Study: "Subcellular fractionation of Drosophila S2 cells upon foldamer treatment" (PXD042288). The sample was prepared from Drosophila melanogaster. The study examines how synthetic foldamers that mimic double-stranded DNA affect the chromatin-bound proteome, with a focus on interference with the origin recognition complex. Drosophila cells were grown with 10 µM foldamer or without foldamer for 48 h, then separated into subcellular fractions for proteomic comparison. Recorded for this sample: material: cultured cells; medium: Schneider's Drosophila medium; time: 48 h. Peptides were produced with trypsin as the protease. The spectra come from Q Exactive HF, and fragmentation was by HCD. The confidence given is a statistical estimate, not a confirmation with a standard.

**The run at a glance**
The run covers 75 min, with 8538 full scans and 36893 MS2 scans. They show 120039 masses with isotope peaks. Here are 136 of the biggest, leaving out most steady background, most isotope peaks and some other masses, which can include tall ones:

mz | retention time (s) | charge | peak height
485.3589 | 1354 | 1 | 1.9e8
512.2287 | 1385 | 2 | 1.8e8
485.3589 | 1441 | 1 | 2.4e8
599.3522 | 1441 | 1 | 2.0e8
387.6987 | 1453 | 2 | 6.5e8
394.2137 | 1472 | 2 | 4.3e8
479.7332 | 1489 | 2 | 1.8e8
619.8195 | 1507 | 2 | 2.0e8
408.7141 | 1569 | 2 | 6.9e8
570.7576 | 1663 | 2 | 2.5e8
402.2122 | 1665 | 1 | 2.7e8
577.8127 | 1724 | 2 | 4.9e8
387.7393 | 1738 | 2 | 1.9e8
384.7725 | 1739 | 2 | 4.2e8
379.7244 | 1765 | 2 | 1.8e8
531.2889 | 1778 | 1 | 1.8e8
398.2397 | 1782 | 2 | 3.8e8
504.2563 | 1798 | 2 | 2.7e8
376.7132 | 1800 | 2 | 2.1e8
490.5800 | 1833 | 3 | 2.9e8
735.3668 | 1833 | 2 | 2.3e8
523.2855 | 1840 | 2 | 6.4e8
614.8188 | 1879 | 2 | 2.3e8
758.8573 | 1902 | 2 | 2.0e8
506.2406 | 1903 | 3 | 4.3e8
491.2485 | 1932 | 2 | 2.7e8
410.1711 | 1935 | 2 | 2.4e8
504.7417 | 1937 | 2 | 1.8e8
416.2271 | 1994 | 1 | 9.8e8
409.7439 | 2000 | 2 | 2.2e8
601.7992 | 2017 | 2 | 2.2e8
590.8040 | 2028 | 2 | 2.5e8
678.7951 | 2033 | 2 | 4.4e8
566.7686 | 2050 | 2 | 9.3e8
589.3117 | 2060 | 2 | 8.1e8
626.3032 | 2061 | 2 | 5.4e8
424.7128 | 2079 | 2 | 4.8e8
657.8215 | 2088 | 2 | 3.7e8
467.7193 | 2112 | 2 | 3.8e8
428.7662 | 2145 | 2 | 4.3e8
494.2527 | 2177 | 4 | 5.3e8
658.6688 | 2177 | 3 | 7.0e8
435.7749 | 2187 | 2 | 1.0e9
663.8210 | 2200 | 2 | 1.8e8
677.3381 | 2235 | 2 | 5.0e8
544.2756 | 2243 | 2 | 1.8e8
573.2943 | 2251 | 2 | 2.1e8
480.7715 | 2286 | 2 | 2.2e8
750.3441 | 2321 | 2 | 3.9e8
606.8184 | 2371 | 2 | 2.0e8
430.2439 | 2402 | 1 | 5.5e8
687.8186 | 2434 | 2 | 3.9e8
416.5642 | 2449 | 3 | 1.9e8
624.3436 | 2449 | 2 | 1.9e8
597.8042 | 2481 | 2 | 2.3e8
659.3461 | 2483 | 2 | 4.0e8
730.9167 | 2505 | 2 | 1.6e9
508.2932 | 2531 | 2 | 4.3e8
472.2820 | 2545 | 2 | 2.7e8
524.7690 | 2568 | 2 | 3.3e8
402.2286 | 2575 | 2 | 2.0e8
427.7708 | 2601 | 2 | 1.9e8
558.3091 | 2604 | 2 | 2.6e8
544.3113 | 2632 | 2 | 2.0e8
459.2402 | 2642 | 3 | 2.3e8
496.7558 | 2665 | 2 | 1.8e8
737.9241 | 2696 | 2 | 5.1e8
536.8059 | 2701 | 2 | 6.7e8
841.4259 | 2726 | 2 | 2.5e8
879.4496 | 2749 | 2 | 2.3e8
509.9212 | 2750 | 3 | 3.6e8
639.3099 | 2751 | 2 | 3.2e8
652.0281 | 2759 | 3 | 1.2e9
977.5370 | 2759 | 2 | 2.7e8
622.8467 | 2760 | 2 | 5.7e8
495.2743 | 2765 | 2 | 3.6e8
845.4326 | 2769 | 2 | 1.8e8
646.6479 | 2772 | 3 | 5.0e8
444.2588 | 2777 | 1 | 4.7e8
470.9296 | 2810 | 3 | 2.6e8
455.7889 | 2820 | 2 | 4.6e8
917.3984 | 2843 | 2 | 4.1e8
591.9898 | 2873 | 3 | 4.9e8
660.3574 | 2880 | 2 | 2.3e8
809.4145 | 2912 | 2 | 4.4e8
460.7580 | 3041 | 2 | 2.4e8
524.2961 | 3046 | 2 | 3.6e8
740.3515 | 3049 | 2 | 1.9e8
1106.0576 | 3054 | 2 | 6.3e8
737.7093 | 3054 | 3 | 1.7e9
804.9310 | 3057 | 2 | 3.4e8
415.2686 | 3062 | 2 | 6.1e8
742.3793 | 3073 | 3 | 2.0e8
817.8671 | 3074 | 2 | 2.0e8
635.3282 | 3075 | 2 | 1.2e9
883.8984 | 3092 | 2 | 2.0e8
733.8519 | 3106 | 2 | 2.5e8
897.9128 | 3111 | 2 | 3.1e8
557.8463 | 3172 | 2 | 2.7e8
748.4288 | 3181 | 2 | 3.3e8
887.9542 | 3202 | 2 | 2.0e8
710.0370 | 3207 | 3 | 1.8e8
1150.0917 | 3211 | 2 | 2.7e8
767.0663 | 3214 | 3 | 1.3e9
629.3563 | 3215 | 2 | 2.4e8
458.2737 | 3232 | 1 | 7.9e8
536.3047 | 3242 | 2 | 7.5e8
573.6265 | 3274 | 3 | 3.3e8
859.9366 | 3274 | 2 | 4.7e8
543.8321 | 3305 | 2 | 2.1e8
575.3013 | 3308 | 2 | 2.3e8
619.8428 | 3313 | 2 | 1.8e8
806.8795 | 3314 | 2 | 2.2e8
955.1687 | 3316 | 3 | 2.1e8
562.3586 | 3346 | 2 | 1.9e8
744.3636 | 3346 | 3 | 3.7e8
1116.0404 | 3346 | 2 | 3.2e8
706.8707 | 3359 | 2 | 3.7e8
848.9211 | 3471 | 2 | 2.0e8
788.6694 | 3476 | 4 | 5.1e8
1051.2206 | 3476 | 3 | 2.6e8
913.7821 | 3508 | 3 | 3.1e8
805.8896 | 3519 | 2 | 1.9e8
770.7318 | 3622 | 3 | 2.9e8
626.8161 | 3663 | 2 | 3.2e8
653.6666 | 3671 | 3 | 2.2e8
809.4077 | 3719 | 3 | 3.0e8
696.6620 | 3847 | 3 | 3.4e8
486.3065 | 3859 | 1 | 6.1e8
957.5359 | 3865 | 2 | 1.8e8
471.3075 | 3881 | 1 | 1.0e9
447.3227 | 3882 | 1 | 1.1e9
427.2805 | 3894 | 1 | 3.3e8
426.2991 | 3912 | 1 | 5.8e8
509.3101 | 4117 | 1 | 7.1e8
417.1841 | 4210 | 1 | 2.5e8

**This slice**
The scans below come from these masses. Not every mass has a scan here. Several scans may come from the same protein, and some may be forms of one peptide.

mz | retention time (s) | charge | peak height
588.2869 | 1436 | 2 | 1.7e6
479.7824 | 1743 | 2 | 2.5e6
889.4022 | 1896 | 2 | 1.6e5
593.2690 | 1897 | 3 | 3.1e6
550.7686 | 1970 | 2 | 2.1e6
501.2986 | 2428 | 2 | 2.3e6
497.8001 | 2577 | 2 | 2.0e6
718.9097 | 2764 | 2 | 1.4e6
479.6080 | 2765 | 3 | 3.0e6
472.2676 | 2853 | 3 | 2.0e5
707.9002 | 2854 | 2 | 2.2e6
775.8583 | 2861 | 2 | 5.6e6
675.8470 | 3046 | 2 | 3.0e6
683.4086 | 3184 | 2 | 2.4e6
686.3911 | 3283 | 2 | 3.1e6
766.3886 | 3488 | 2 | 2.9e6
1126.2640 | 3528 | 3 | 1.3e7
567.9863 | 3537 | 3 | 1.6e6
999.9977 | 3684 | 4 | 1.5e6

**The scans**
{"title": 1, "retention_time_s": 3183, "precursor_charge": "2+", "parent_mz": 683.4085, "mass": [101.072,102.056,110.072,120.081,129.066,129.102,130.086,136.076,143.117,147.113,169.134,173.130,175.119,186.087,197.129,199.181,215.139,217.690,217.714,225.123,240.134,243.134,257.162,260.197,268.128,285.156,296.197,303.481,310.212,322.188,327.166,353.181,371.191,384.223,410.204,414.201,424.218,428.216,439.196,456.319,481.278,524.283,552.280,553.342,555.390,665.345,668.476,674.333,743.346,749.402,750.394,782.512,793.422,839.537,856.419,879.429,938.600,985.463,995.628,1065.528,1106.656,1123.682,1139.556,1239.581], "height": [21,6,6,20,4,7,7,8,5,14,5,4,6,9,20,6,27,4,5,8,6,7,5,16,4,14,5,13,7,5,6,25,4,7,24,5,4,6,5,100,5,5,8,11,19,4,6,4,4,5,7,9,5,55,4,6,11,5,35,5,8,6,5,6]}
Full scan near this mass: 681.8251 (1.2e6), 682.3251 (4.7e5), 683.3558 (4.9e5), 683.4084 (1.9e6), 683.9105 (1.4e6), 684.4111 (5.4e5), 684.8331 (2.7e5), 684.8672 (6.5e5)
Matches:
1. EIQGVGNIVPVIK (prob. 99%)
Protein: RE06389p (Dmel\CG2310, Q7JZY1)
Peak assignments: 101.072: imm. Q | 102.056: a(1) | 129.102: y(1)-H2O | 130.086: y(1)-NH3 | 147.113: y(1) | 169.134: internal VP-CO | 186.087: internal QG | 197.129: internal VP | 215.139: a(2) | 225.123: b(2)-H2O | 243.134: b(2) | 260.197: y(2) | 285.156: internal QGV | 296.197: internal VPV | 310.212: internal IVP | 353.181: b(3)-H2O | 371.191: b(3) | 384.223: internal VGNI | 410.204: b(4)-H2O | 428.216: b(4) | 456.319: y(4) | 555.390: y(5) | 668.476: y(6) | 782.512: y(7) | 793.422: b(8)-H2O | 839.537: y(8) | 938.600: y(9) | 995.628: y(10) | 1106.656: y(11)-NH3 | 1123.682: y(11)

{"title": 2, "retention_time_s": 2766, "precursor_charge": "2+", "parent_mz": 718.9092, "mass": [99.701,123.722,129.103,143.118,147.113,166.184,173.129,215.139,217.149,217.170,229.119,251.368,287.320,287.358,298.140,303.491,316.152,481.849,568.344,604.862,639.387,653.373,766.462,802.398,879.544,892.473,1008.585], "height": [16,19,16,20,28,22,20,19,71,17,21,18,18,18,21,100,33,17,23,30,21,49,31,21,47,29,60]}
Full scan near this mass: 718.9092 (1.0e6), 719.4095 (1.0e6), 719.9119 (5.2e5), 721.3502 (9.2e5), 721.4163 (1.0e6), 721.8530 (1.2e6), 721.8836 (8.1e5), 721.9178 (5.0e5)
Matches:
1. LDSIELLHQAAVK (prob. 99%)
Protein: MMS19 nucleotide excision repair protein (Mms19, Q95U54)
Peak assignments: 129.103: y(1)-H2O | 147.113: y(1) | 229.119: b(2) | 298.140: b(3)-H2O | 316.152: b(3) | 604.862: y(11) 2+ | 653.373: y(6) | 766.462: y(7) | 879.544: y(8) | 1008.585: y(9)

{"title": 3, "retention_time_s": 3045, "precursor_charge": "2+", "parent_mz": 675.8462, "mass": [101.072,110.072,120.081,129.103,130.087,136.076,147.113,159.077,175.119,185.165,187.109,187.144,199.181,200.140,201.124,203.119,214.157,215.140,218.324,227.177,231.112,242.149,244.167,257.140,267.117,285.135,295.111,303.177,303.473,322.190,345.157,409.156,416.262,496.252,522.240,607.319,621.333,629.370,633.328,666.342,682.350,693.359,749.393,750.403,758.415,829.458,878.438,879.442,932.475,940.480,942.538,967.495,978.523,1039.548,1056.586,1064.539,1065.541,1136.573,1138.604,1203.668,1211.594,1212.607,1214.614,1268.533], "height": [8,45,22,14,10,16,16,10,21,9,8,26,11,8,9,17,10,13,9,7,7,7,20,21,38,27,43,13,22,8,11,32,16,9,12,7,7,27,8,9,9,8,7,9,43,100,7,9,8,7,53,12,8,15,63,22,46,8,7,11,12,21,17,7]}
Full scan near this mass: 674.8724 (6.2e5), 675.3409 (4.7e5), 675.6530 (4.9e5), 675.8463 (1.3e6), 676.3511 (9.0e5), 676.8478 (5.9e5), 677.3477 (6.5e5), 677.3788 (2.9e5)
Matches:
1. M[Oxidation]FNLAENVLQR (prob. 99%)
Protein: RE13429p (CG10634, Q8IGW2)
Peak assignments: 101.072: imm. Q | 120.081: imm. F | 175.119: y(1) | 214.157: internal LQ-CO | 231.112: b(2)-CH4SO | 242.149: internal LQ | 267.117: a(2) | 295.111: b(2) | 303.177: y(2) | 345.157: b(3)-CH4SO | 409.156: b(3) | 416.262: y(3) | 522.240: b(4) | 629.370: y(5) | 758.415: y(6) | 829.458: y(7) | 942.538: y(8) | 1039.548: y(9)-NH3 | 1056.586: y(9) | 1203.668: y(10)

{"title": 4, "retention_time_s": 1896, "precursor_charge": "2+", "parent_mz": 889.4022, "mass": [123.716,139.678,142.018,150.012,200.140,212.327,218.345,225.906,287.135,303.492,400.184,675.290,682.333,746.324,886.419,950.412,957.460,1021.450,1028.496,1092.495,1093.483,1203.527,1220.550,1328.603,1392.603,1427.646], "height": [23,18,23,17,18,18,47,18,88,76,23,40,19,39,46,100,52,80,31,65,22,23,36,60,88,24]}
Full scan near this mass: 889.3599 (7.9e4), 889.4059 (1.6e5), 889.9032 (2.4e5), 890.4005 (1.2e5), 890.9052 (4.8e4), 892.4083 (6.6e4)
Matches:
1. SAQVGDQAAGFASEM[Oxidation]HR (prob. 99%)
Protein: RE13429p (CG10634, Q8IGW2)
Peak assignments: 287.135: b(3) | 400.184: internal QVGD | 675.290: y(5) | 746.324: y(6) | 886.419: y(8)-CH4SO | 950.412: y(8) | 957.460: y(9)-CH4SO | 1021.450: y(9) | 1028.496: y(10)-CH4SO | 1092.495: y(10) | 1203.527: y(11)-NH3 | 1220.550: y(11) | 1328.603: y(13)-CH4SO | 1392.603: y(13)

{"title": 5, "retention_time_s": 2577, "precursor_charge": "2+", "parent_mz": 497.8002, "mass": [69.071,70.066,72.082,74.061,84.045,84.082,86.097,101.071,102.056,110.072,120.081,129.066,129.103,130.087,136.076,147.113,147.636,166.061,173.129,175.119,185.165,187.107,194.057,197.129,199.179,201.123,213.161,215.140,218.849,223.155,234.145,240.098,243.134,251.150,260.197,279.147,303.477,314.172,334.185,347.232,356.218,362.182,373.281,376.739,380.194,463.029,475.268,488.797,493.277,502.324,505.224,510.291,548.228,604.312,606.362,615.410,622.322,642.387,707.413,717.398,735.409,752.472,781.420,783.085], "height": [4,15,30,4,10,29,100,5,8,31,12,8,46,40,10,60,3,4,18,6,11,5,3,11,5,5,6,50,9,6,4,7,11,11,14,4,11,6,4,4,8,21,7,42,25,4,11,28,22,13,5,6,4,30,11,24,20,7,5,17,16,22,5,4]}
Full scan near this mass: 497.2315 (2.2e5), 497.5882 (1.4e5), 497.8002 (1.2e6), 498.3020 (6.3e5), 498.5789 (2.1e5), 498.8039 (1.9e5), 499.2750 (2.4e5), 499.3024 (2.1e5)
Matches:
1. EIHIELIK (prob. 99%)
Protein: RE13429p (CG10634, Q8IGW2)
Peak assignments: 84.045: imm. E-H2O | 84.082: imm. K-NH3 | 86.097: imm. L/I | 102.056: a(1) | 110.072: imm. H | 129.103: y(1)-H2O | 130.087: y(1)-NH3 | 147.113: y(1) | 215.140: a(2) | 223.155: internal IH-CO | 243.134: b(2) | 251.150: internal IH | 260.197: y(2) | 356.218: internal IEL | 362.182: b(3)-H2O | 373.281: y(3) | 376.739: y(6) 2+ | 380.194: b(3) | 475.268: b(4)-H2O | 488.797: precursor-H2O 2+ | 493.277: b(4) | 502.324: y(4) | 604.312: b(5)-H2O | 615.410: y(5) | 622.322: b(5) | 707.413: a(6) | 717.398: b(6)-H2O | 735.409: b(6) | 752.472: y(6)

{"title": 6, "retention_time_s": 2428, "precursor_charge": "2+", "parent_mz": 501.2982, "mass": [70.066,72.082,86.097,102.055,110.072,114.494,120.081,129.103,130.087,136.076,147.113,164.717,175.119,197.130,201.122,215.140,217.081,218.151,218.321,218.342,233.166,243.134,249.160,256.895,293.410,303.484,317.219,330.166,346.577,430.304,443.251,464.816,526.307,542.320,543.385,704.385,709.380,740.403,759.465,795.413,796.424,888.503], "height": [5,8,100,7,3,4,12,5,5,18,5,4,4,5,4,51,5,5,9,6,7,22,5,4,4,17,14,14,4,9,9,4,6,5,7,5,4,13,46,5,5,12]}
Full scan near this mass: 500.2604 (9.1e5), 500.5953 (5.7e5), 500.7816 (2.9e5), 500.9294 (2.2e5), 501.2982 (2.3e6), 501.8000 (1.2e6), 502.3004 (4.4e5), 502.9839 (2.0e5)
Matches:
1. LESELLVAK (prob. 99%)
Protein: MMS19 nucleotide excision repair protein (Mms19, Q95U54)
Peak assignments: 72.082: imm. V | 86.097: imm. L/I | 102.055: imm. E | 129.103: y(1)-H2O | 130.087: y(1)-NH3 | 147.113: y(1) | 201.122: y(2)-NH3 | 215.140: a(2) | 217.081: internal ES | 218.151: y(2) | 243.134: b(2) | 317.219: y(3) | 330.166: b(3) | 430.304: y(4) | 443.251: internal SELL | 543.385: y(5) | 759.465: y(7) | 888.503: y(8)

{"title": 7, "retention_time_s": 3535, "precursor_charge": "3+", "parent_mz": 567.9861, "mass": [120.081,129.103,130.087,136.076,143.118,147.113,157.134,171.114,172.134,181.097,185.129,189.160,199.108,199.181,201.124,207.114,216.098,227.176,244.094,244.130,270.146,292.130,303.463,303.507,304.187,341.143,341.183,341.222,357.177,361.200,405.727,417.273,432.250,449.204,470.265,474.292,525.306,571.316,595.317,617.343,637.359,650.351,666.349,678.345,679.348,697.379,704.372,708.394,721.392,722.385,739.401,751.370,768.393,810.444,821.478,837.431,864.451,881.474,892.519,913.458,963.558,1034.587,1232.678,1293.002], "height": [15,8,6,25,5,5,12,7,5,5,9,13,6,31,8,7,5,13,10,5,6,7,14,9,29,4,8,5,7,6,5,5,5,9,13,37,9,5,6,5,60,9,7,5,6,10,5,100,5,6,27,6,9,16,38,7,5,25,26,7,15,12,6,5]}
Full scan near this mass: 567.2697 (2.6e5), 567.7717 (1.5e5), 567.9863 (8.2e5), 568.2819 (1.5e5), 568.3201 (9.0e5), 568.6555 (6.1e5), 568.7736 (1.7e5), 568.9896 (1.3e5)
Matches: no reliable match

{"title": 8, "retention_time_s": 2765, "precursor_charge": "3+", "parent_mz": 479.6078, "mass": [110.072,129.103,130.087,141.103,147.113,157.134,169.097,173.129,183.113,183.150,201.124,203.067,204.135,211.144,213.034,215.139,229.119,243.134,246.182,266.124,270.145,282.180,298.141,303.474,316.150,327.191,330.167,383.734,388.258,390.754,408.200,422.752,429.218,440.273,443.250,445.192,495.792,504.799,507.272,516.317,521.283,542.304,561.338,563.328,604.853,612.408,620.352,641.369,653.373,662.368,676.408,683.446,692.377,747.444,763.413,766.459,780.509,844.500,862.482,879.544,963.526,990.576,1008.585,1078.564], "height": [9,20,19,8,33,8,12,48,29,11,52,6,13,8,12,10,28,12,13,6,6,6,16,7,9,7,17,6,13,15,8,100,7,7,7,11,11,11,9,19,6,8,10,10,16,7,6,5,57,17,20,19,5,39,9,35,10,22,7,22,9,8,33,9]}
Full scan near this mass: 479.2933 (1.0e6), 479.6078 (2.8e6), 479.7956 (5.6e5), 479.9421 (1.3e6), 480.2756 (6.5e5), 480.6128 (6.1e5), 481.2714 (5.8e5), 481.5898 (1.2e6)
Same neutral mass as scan 2, at another charge and at about the same time. Recurring here: scan 2's b(2), b(3), y(1), y(6), y(7), y(8), y(9) and y(11) 2+.
Matches:
1. LDSIELLHQAAVK (prob. 99%)
Protein: MMS19 nucleotide excision repair protein (Mms19, Q95U54)
Peak assignments: 110.072: imm. H | 129.103: y(1)-H2O | 130.087: y(1)-NH3 | 147.113: y(1) | 201.124: a(2) | 203.067: internal DS | 215.139: internal IE-CO | 229.119: b(2) | 243.134: internal IE | 246.182: y(2) | 266.124: internal HQ | 298.141: b(3)-H2O | 316.150: b(3) | 327.191: y(6) 2+ | 330.167: internal SIE | 383.734: y(7) 2+ | 388.258: y(4) | 408.200: internal HQAA | 440.273: y(8) 2+ | 443.250: internal SIEL | 445.192: internal DSIE | 495.792: y(9)-H2O 2+ | 504.799: y(9) 2+ | 516.317: y(5) | 561.338: y(10) 2+ | 604.853: y(11) 2+ | 653.373: y(6) | 662.368: y(12) 2+ | 766.459: y(7) | 879.544: y(8) | 990.576: y(9)-H2O | 1008.585: y(9)
Likely also present: LPAIM[Oxidation]LVGK (2+), giving 204.135: y(2) | 211.144: b(2) | 282.180: b(3) | 542.304: b(5) | 676.408: y(6) | 747.444: y(7) | 844.500: y(8)

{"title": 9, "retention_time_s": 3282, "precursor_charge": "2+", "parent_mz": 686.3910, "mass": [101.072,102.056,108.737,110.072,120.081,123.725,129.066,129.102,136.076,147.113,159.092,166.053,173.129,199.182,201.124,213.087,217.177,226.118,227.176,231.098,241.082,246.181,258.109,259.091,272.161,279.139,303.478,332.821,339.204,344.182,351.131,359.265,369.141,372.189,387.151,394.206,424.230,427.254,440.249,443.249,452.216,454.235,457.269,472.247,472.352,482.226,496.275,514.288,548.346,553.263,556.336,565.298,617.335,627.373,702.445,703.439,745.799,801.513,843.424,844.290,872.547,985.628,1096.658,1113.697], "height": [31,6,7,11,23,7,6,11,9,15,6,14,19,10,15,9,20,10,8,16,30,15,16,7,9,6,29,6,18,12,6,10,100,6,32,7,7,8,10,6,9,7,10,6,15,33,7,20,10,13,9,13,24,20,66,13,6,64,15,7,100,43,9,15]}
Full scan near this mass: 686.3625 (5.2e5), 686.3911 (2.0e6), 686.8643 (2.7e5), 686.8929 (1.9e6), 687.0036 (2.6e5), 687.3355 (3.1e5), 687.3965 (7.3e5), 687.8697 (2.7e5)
Matches:
1. EEQLAVTELIVK (prob. 99%)
Protein: RE13429p (CG10634, Q8IGW2)
Peak assignments: 101.072: imm. Q | 102.056: a(1) | 129.102: y(1)-H2O | 147.113: y(1) | 173.129: internal VT-CO | 199.182: internal LI-CO | 201.124: internal VT | 227.176: internal LI | 231.098: a(2) | 241.082: b(2)-H2O | 246.181: y(2) | 258.109: internal EQ | 259.091: b(2) | 272.161: internal AVT | 344.182: internal TEL | 359.265: y(3) | 369.141: b(3)-H2O | 387.151: b(3) | 443.249: internal VTEL | 457.269: internal TELI | 472.352: y(4) | 482.226: b(4)-H2O | 548.346: y(10)-H2O 2+ | 553.263: b(5)-H2O | 702.445: y(6) | 801.513: y(7) | 872.547: y(8) | 985.628: y(9) | 1096.658: y(10)-NH3 | 1113.697: y(10)

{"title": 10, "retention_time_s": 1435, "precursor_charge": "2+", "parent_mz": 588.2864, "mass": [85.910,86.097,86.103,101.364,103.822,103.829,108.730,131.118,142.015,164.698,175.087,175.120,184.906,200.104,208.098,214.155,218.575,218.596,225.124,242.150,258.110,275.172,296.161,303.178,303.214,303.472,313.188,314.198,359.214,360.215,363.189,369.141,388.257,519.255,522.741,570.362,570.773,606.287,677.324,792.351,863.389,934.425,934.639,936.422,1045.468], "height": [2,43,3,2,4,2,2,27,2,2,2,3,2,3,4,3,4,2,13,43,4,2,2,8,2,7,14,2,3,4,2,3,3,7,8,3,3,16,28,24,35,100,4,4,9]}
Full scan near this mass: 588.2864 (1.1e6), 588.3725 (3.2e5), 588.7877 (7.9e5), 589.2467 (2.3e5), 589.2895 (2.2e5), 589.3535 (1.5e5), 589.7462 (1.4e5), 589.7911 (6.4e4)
Matches:
1. LQAADASSEQR (prob. 99%)
Protein: MMS19 nucleotide excision repair protein (Mms19, Q95U54)
Peak assignments: 86.097: imm. L/I | 175.120: y(1) | 200.104: internal QA | 214.155: a(2) | 225.124: b(2)-NH3 | 242.150: b(2) | 258.110: internal EQ | 296.161: b(3)-NH3 | 303.178: y(2) | 313.188: b(3) | 519.255: y(4) | 522.741: y(10)-H2O 2+ | 606.287: y(5) | 677.324: y(6) | 792.351: y(7) | 863.389: y(8) | 934.425: y(9) | 1045.468: y(10)-NH3

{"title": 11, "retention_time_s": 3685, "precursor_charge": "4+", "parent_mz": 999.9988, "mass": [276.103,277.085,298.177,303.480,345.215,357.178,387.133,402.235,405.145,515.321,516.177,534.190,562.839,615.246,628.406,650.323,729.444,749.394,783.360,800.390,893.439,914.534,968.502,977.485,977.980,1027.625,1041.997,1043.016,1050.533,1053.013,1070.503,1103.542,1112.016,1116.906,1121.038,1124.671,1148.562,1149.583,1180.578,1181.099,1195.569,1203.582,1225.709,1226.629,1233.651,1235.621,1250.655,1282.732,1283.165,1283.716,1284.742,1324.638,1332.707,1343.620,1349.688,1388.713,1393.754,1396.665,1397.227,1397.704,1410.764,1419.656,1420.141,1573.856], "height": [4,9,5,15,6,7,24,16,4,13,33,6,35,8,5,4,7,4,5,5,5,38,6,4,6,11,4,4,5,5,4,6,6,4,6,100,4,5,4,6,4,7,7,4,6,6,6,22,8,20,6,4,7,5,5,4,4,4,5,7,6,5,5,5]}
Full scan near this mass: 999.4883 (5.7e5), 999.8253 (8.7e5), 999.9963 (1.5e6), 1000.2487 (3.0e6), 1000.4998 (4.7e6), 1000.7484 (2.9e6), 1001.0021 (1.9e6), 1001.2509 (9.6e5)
Matches:
1. EM[Oxidation]QEVESNLQEVVFDHLHATAYQGTPLGQTILGPTK (prob. 99%)
Protein: Mitochondrial-processing peptidase subunit beta (UQCR-C1, Q9VFF0)
Peak assignments: 276.103: internal M[Oxidation]Q | 277.085: b(2) | 345.215: y(3) | 357.178: internal QEV | 387.133: b(3)-H2O | 402.235: y(4) | 405.145: b(3) | 515.321: y(5) | 516.177: b(4)-H2O | 534.190: b(4) | 562.839: y(11) 2+ | 615.246: b(5)-H2O | 628.406: y(6) | 729.444: y(7) | 914.534: y(9) | 968.502: y(19)-H2O 2+ | 1027.625: y(10) | 1124.671: y(11) | 1225.709: y(12) | 1233.651: y(23) 2+ | 1282.732: y(13) | 1283.165: y(24) 2+ | 1332.707: y(25) 2+ | 1388.713: y(26)-NH3 2+ | 1393.754: y(14)-NH3 | 1397.227: y(26) 2+ | 1573.856: y(15)

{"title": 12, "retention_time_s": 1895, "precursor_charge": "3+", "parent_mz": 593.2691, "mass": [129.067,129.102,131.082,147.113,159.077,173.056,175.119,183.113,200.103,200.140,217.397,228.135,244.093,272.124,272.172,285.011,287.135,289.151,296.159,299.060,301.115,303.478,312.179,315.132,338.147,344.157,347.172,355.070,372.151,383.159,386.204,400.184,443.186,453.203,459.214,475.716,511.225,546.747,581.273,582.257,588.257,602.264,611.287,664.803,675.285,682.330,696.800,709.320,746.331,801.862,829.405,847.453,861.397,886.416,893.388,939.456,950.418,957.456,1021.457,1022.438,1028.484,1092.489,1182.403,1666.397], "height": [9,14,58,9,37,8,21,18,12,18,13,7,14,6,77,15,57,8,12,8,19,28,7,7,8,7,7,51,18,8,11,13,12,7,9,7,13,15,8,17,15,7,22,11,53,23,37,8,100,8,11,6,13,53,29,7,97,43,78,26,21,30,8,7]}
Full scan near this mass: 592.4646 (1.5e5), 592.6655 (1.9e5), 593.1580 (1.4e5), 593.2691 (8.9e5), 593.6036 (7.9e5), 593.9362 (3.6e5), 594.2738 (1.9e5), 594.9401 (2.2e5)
Same neutral mass as scan 4, in a different charge state and at about the same time. The peaks in common include scan 4's b(3), y(5), y(6), y(8), y(9) and y(10).
Matches:
1. SAQVGDQAAGFASEM[Oxidation]HR (prob. 99%)
Protein: RE13429p (CG10634, Q8IGW2)
Peak assignments: 129.067: internal AG | 131.082: a(2) | 159.077: b(2) | 173.056: internal GD | 175.119: y(1) | 200.103: internal AQ | 200.140: internal QV-CO | 228.135: internal QV | 244.093: internal DQ | 272.124: internal VGD | 287.135: b(3) | 301.115: internal GDQ | 312.179: y(2) | 315.132: internal DQA | 338.147: y(5) 2+ | 347.172: internal AAGF | 372.151: internal GDQA | 386.204: b(4) | 400.184: internal QVGD | 459.214: y(3) | 475.716: y(8) 2+ | 511.225: y(9) 2+ | 546.747: y(10) 2+ | 588.257: y(4) | 602.264: y(11)-NH3 2+ | 611.287: y(5)-CH4SO | 664.803: y(13)-CH4SO 2+ | 675.285: y(5) | 682.330: y(6)-CH4SO | 696.800: y(13) 2+ | 746.331: y(6) | 801.862: y(15)-NH3 2+ | 886.416: y(8)-CH4SO | 893.388: y(7) | 950.418: y(8) | 957.456: y(9)-CH4SO | 1021.457: y(9) | 1092.489: y(10)

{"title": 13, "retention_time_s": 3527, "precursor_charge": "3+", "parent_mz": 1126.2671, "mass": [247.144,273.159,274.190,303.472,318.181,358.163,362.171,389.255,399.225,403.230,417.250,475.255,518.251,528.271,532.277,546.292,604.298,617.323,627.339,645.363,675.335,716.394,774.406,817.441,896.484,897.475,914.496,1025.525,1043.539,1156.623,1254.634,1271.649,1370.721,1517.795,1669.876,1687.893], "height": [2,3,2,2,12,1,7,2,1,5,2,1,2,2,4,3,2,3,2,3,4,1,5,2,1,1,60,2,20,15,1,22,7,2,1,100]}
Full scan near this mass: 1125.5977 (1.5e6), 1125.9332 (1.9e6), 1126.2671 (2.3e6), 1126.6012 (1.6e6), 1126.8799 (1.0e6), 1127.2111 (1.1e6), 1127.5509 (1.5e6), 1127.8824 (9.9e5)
Matches: no confident match

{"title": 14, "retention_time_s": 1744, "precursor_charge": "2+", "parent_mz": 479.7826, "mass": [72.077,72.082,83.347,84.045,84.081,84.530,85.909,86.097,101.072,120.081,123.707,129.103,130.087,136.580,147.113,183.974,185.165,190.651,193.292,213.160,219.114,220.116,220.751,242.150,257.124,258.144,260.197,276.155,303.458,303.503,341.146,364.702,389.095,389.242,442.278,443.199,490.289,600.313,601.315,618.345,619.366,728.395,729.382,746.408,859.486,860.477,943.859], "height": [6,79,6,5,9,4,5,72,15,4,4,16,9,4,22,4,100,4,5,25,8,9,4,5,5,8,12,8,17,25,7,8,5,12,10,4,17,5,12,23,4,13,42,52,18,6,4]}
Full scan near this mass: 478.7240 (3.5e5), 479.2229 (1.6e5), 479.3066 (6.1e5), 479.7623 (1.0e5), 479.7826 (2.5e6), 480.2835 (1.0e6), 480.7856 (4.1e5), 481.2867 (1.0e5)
Matches:
1. VLQQTLEK (prob. 99%)
Protein: RE13429p (CG10634, Q8IGW2)
Peak assignments: 72.082: imm. V | 84.045: imm. E-H2O | 84.081: imm. K-NH3 | 86.097: imm. L/I | 101.072: imm. Q | 129.103: y(1)-H2O | 130.087: y(1)-NH3 | 147.113: y(1) | 185.165: a(2) | 213.160: b(2) | 242.150: internal LQ | 257.124: internal QQ | 258.144: y(2)-H2O | 276.155: y(2) | 364.702: y(6)-H2O 2+ | 389.242: y(3) | 490.289: y(4) | 601.315: y(5)-NH3 | 618.345: y(5) | 728.395: y(6)-H2O | 729.382: y(6)-NH3 | 746.408: y(6) | 859.486: y(7)

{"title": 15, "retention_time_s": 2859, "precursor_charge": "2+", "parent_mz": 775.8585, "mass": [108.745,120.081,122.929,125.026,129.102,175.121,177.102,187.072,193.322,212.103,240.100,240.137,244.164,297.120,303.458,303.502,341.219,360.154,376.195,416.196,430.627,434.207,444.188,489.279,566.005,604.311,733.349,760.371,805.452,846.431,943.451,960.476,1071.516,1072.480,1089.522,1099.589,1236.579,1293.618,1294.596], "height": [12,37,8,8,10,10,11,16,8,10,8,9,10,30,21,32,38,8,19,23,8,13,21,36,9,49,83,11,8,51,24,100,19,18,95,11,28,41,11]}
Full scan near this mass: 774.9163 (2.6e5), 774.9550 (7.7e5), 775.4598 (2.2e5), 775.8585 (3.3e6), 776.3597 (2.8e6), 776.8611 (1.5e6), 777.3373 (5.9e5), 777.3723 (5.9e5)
Matches:
1. EGAGFENLEDLNSR (prob. 99%)
Protein: RE13429p (CG10634, Q8IGW2)
Peak assignments: 120.081: imm. F | 175.121: y(1) | 187.072: b(2) | 240.100: b(3)-H2O | 297.120: b(4)-H2O | 376.195: y(3) | 444.188: b(5)-H2O | 489.279: y(4) | 604.311: y(5) | 733.349: y(6) | 846.431: y(7) | 943.451: y(8)-NH3 | 960.476: y(8) | 1071.516: y(9)-H2O | 1072.480: y(9)-NH3 | 1089.522: y(9) | 1236.579: y(10) | 1293.618: y(11)

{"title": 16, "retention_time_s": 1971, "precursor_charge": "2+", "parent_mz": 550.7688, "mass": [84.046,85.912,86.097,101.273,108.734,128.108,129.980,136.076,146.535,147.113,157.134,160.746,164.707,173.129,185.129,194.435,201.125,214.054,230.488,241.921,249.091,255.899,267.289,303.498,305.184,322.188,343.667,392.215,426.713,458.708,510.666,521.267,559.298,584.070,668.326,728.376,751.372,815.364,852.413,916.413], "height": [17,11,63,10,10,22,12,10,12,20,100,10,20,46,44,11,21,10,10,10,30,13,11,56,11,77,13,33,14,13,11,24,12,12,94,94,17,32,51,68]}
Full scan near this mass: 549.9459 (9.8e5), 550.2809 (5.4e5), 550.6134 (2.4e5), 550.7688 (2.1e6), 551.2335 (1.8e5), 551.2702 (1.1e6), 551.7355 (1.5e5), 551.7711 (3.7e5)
Matches:
1. ALTM[Oxidation]FESTGK (prob. 99%)
Protein: RE13429p (CG10634, Q8IGW2)
Peak assignments: 84.046: imm. E-H2O | 86.097: imm. L/I | 147.113: y(1) | 157.134: a(2) | 185.129: b(2) | 249.091: internal TM[Oxidation] | 305.184: y(3) | 392.215: y(4) | 426.713: y(8)-CH4SO 2+ | 458.708: y(8) 2+ | 521.267: y(5) | 668.326: y(6) | 815.364: y(7) | 852.413: y(8)-CH4SO | 916.413: y(8)

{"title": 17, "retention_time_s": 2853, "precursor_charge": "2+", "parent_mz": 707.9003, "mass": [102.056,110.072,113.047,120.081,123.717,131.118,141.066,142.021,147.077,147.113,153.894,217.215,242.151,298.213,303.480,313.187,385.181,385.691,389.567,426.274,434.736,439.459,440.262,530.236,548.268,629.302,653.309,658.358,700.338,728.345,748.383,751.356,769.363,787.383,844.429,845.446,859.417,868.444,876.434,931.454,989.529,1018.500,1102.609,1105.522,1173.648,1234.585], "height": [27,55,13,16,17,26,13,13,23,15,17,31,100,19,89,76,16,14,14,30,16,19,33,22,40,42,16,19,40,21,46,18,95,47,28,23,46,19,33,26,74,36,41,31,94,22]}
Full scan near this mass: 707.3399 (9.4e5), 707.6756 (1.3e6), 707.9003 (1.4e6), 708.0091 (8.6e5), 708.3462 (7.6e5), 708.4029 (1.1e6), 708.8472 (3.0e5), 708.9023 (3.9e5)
Matches:
1. IQALLQSIGDQTK (prob. 99%)
Protein: RE13429p (CG10634, Q8IGW2)
Peak assignments: 147.113: y(1) | 242.151: b(2) | 298.213: internal ALL | 313.187: b(3) | 426.274: b(4) | 548.268: y(5) | 748.383: y(7) | 859.417: y(8)-NH3 | 876.434: y(8) | 989.529: y(9) | 1102.609: y(10) | 1173.648: y(11)
Likely also present: HTFSGVASVESSSGEAFHVGK (3+), giving 440.262: y(4) | 530.236: b(5) | 629.302: b(6) | 700.338: b(7) | 844.429: y(8) | 1018.500: y(10) | 1105.522: y(11)

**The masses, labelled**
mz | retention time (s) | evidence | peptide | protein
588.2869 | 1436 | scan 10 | LQAADASSEQR | Mms19
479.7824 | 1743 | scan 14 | VLQQTLEK | RE13429p (Q8IGW2)
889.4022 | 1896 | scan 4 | SAQVGDQAAGFASEM[Oxidation]HR | RE13429p (Q8IGW2)
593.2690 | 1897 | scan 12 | SAQVGDQAAGFASEM[Oxidation]HR | RE13429p (Q8IGW2)
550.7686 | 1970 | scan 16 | ALTM[Oxidation]FESTGK | RE13429p (Q8IGW2)
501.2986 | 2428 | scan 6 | LESELLVAK | Mms19
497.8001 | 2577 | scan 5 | EIHIELIK | RE13429p (Q8IGW2)
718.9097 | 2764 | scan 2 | LDSIELLHQAAVK | Mms19
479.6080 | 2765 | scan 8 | LDSIELLHQAAVK | Mms19
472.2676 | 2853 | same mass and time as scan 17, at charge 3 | IQALLQSIGDQTK | RE13429p (Q8IGW2)
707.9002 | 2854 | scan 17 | IQALLQSIGDQTK | RE13429p (Q8IGW2)
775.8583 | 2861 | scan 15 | EGAGFENLEDLNSR | RE13429p (Q8IGW2)
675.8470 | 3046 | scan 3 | M[Oxidation]FNLAENVLQR | RE13429p (Q8IGW2)
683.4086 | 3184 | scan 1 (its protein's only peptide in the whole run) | EIQGVGNIVPVIK | RE06389p (Q7JZY1) (rests on one peptide)
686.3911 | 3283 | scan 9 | EEQLAVTELIVK | RE13429p (Q8IGW2)
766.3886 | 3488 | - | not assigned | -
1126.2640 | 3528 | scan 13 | not assigned | -
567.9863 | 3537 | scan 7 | not assigned | -
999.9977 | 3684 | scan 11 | EM[Oxidation]QEVESNLQEVVFDHLHATAYQGTPLGQTILGPTK | UQCR-C1

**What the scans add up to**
- Scans 2, 6, 8 and 10: 3 peptides of MMS19 nucleotide excision repair protein (Mms19, Q95U54). These scans cover residues 258-279 and 384-394 of its 959 residues.
- Scans 3, 4, 5, 9, 12, 14, 15, 16 and 17: 8 peptides of RE13429p (CG10634, Q8IGW2). These scans cover residues 62-90, 141-153, 263-283, 356-363, 375-382 and 401-414 of its 450 residues.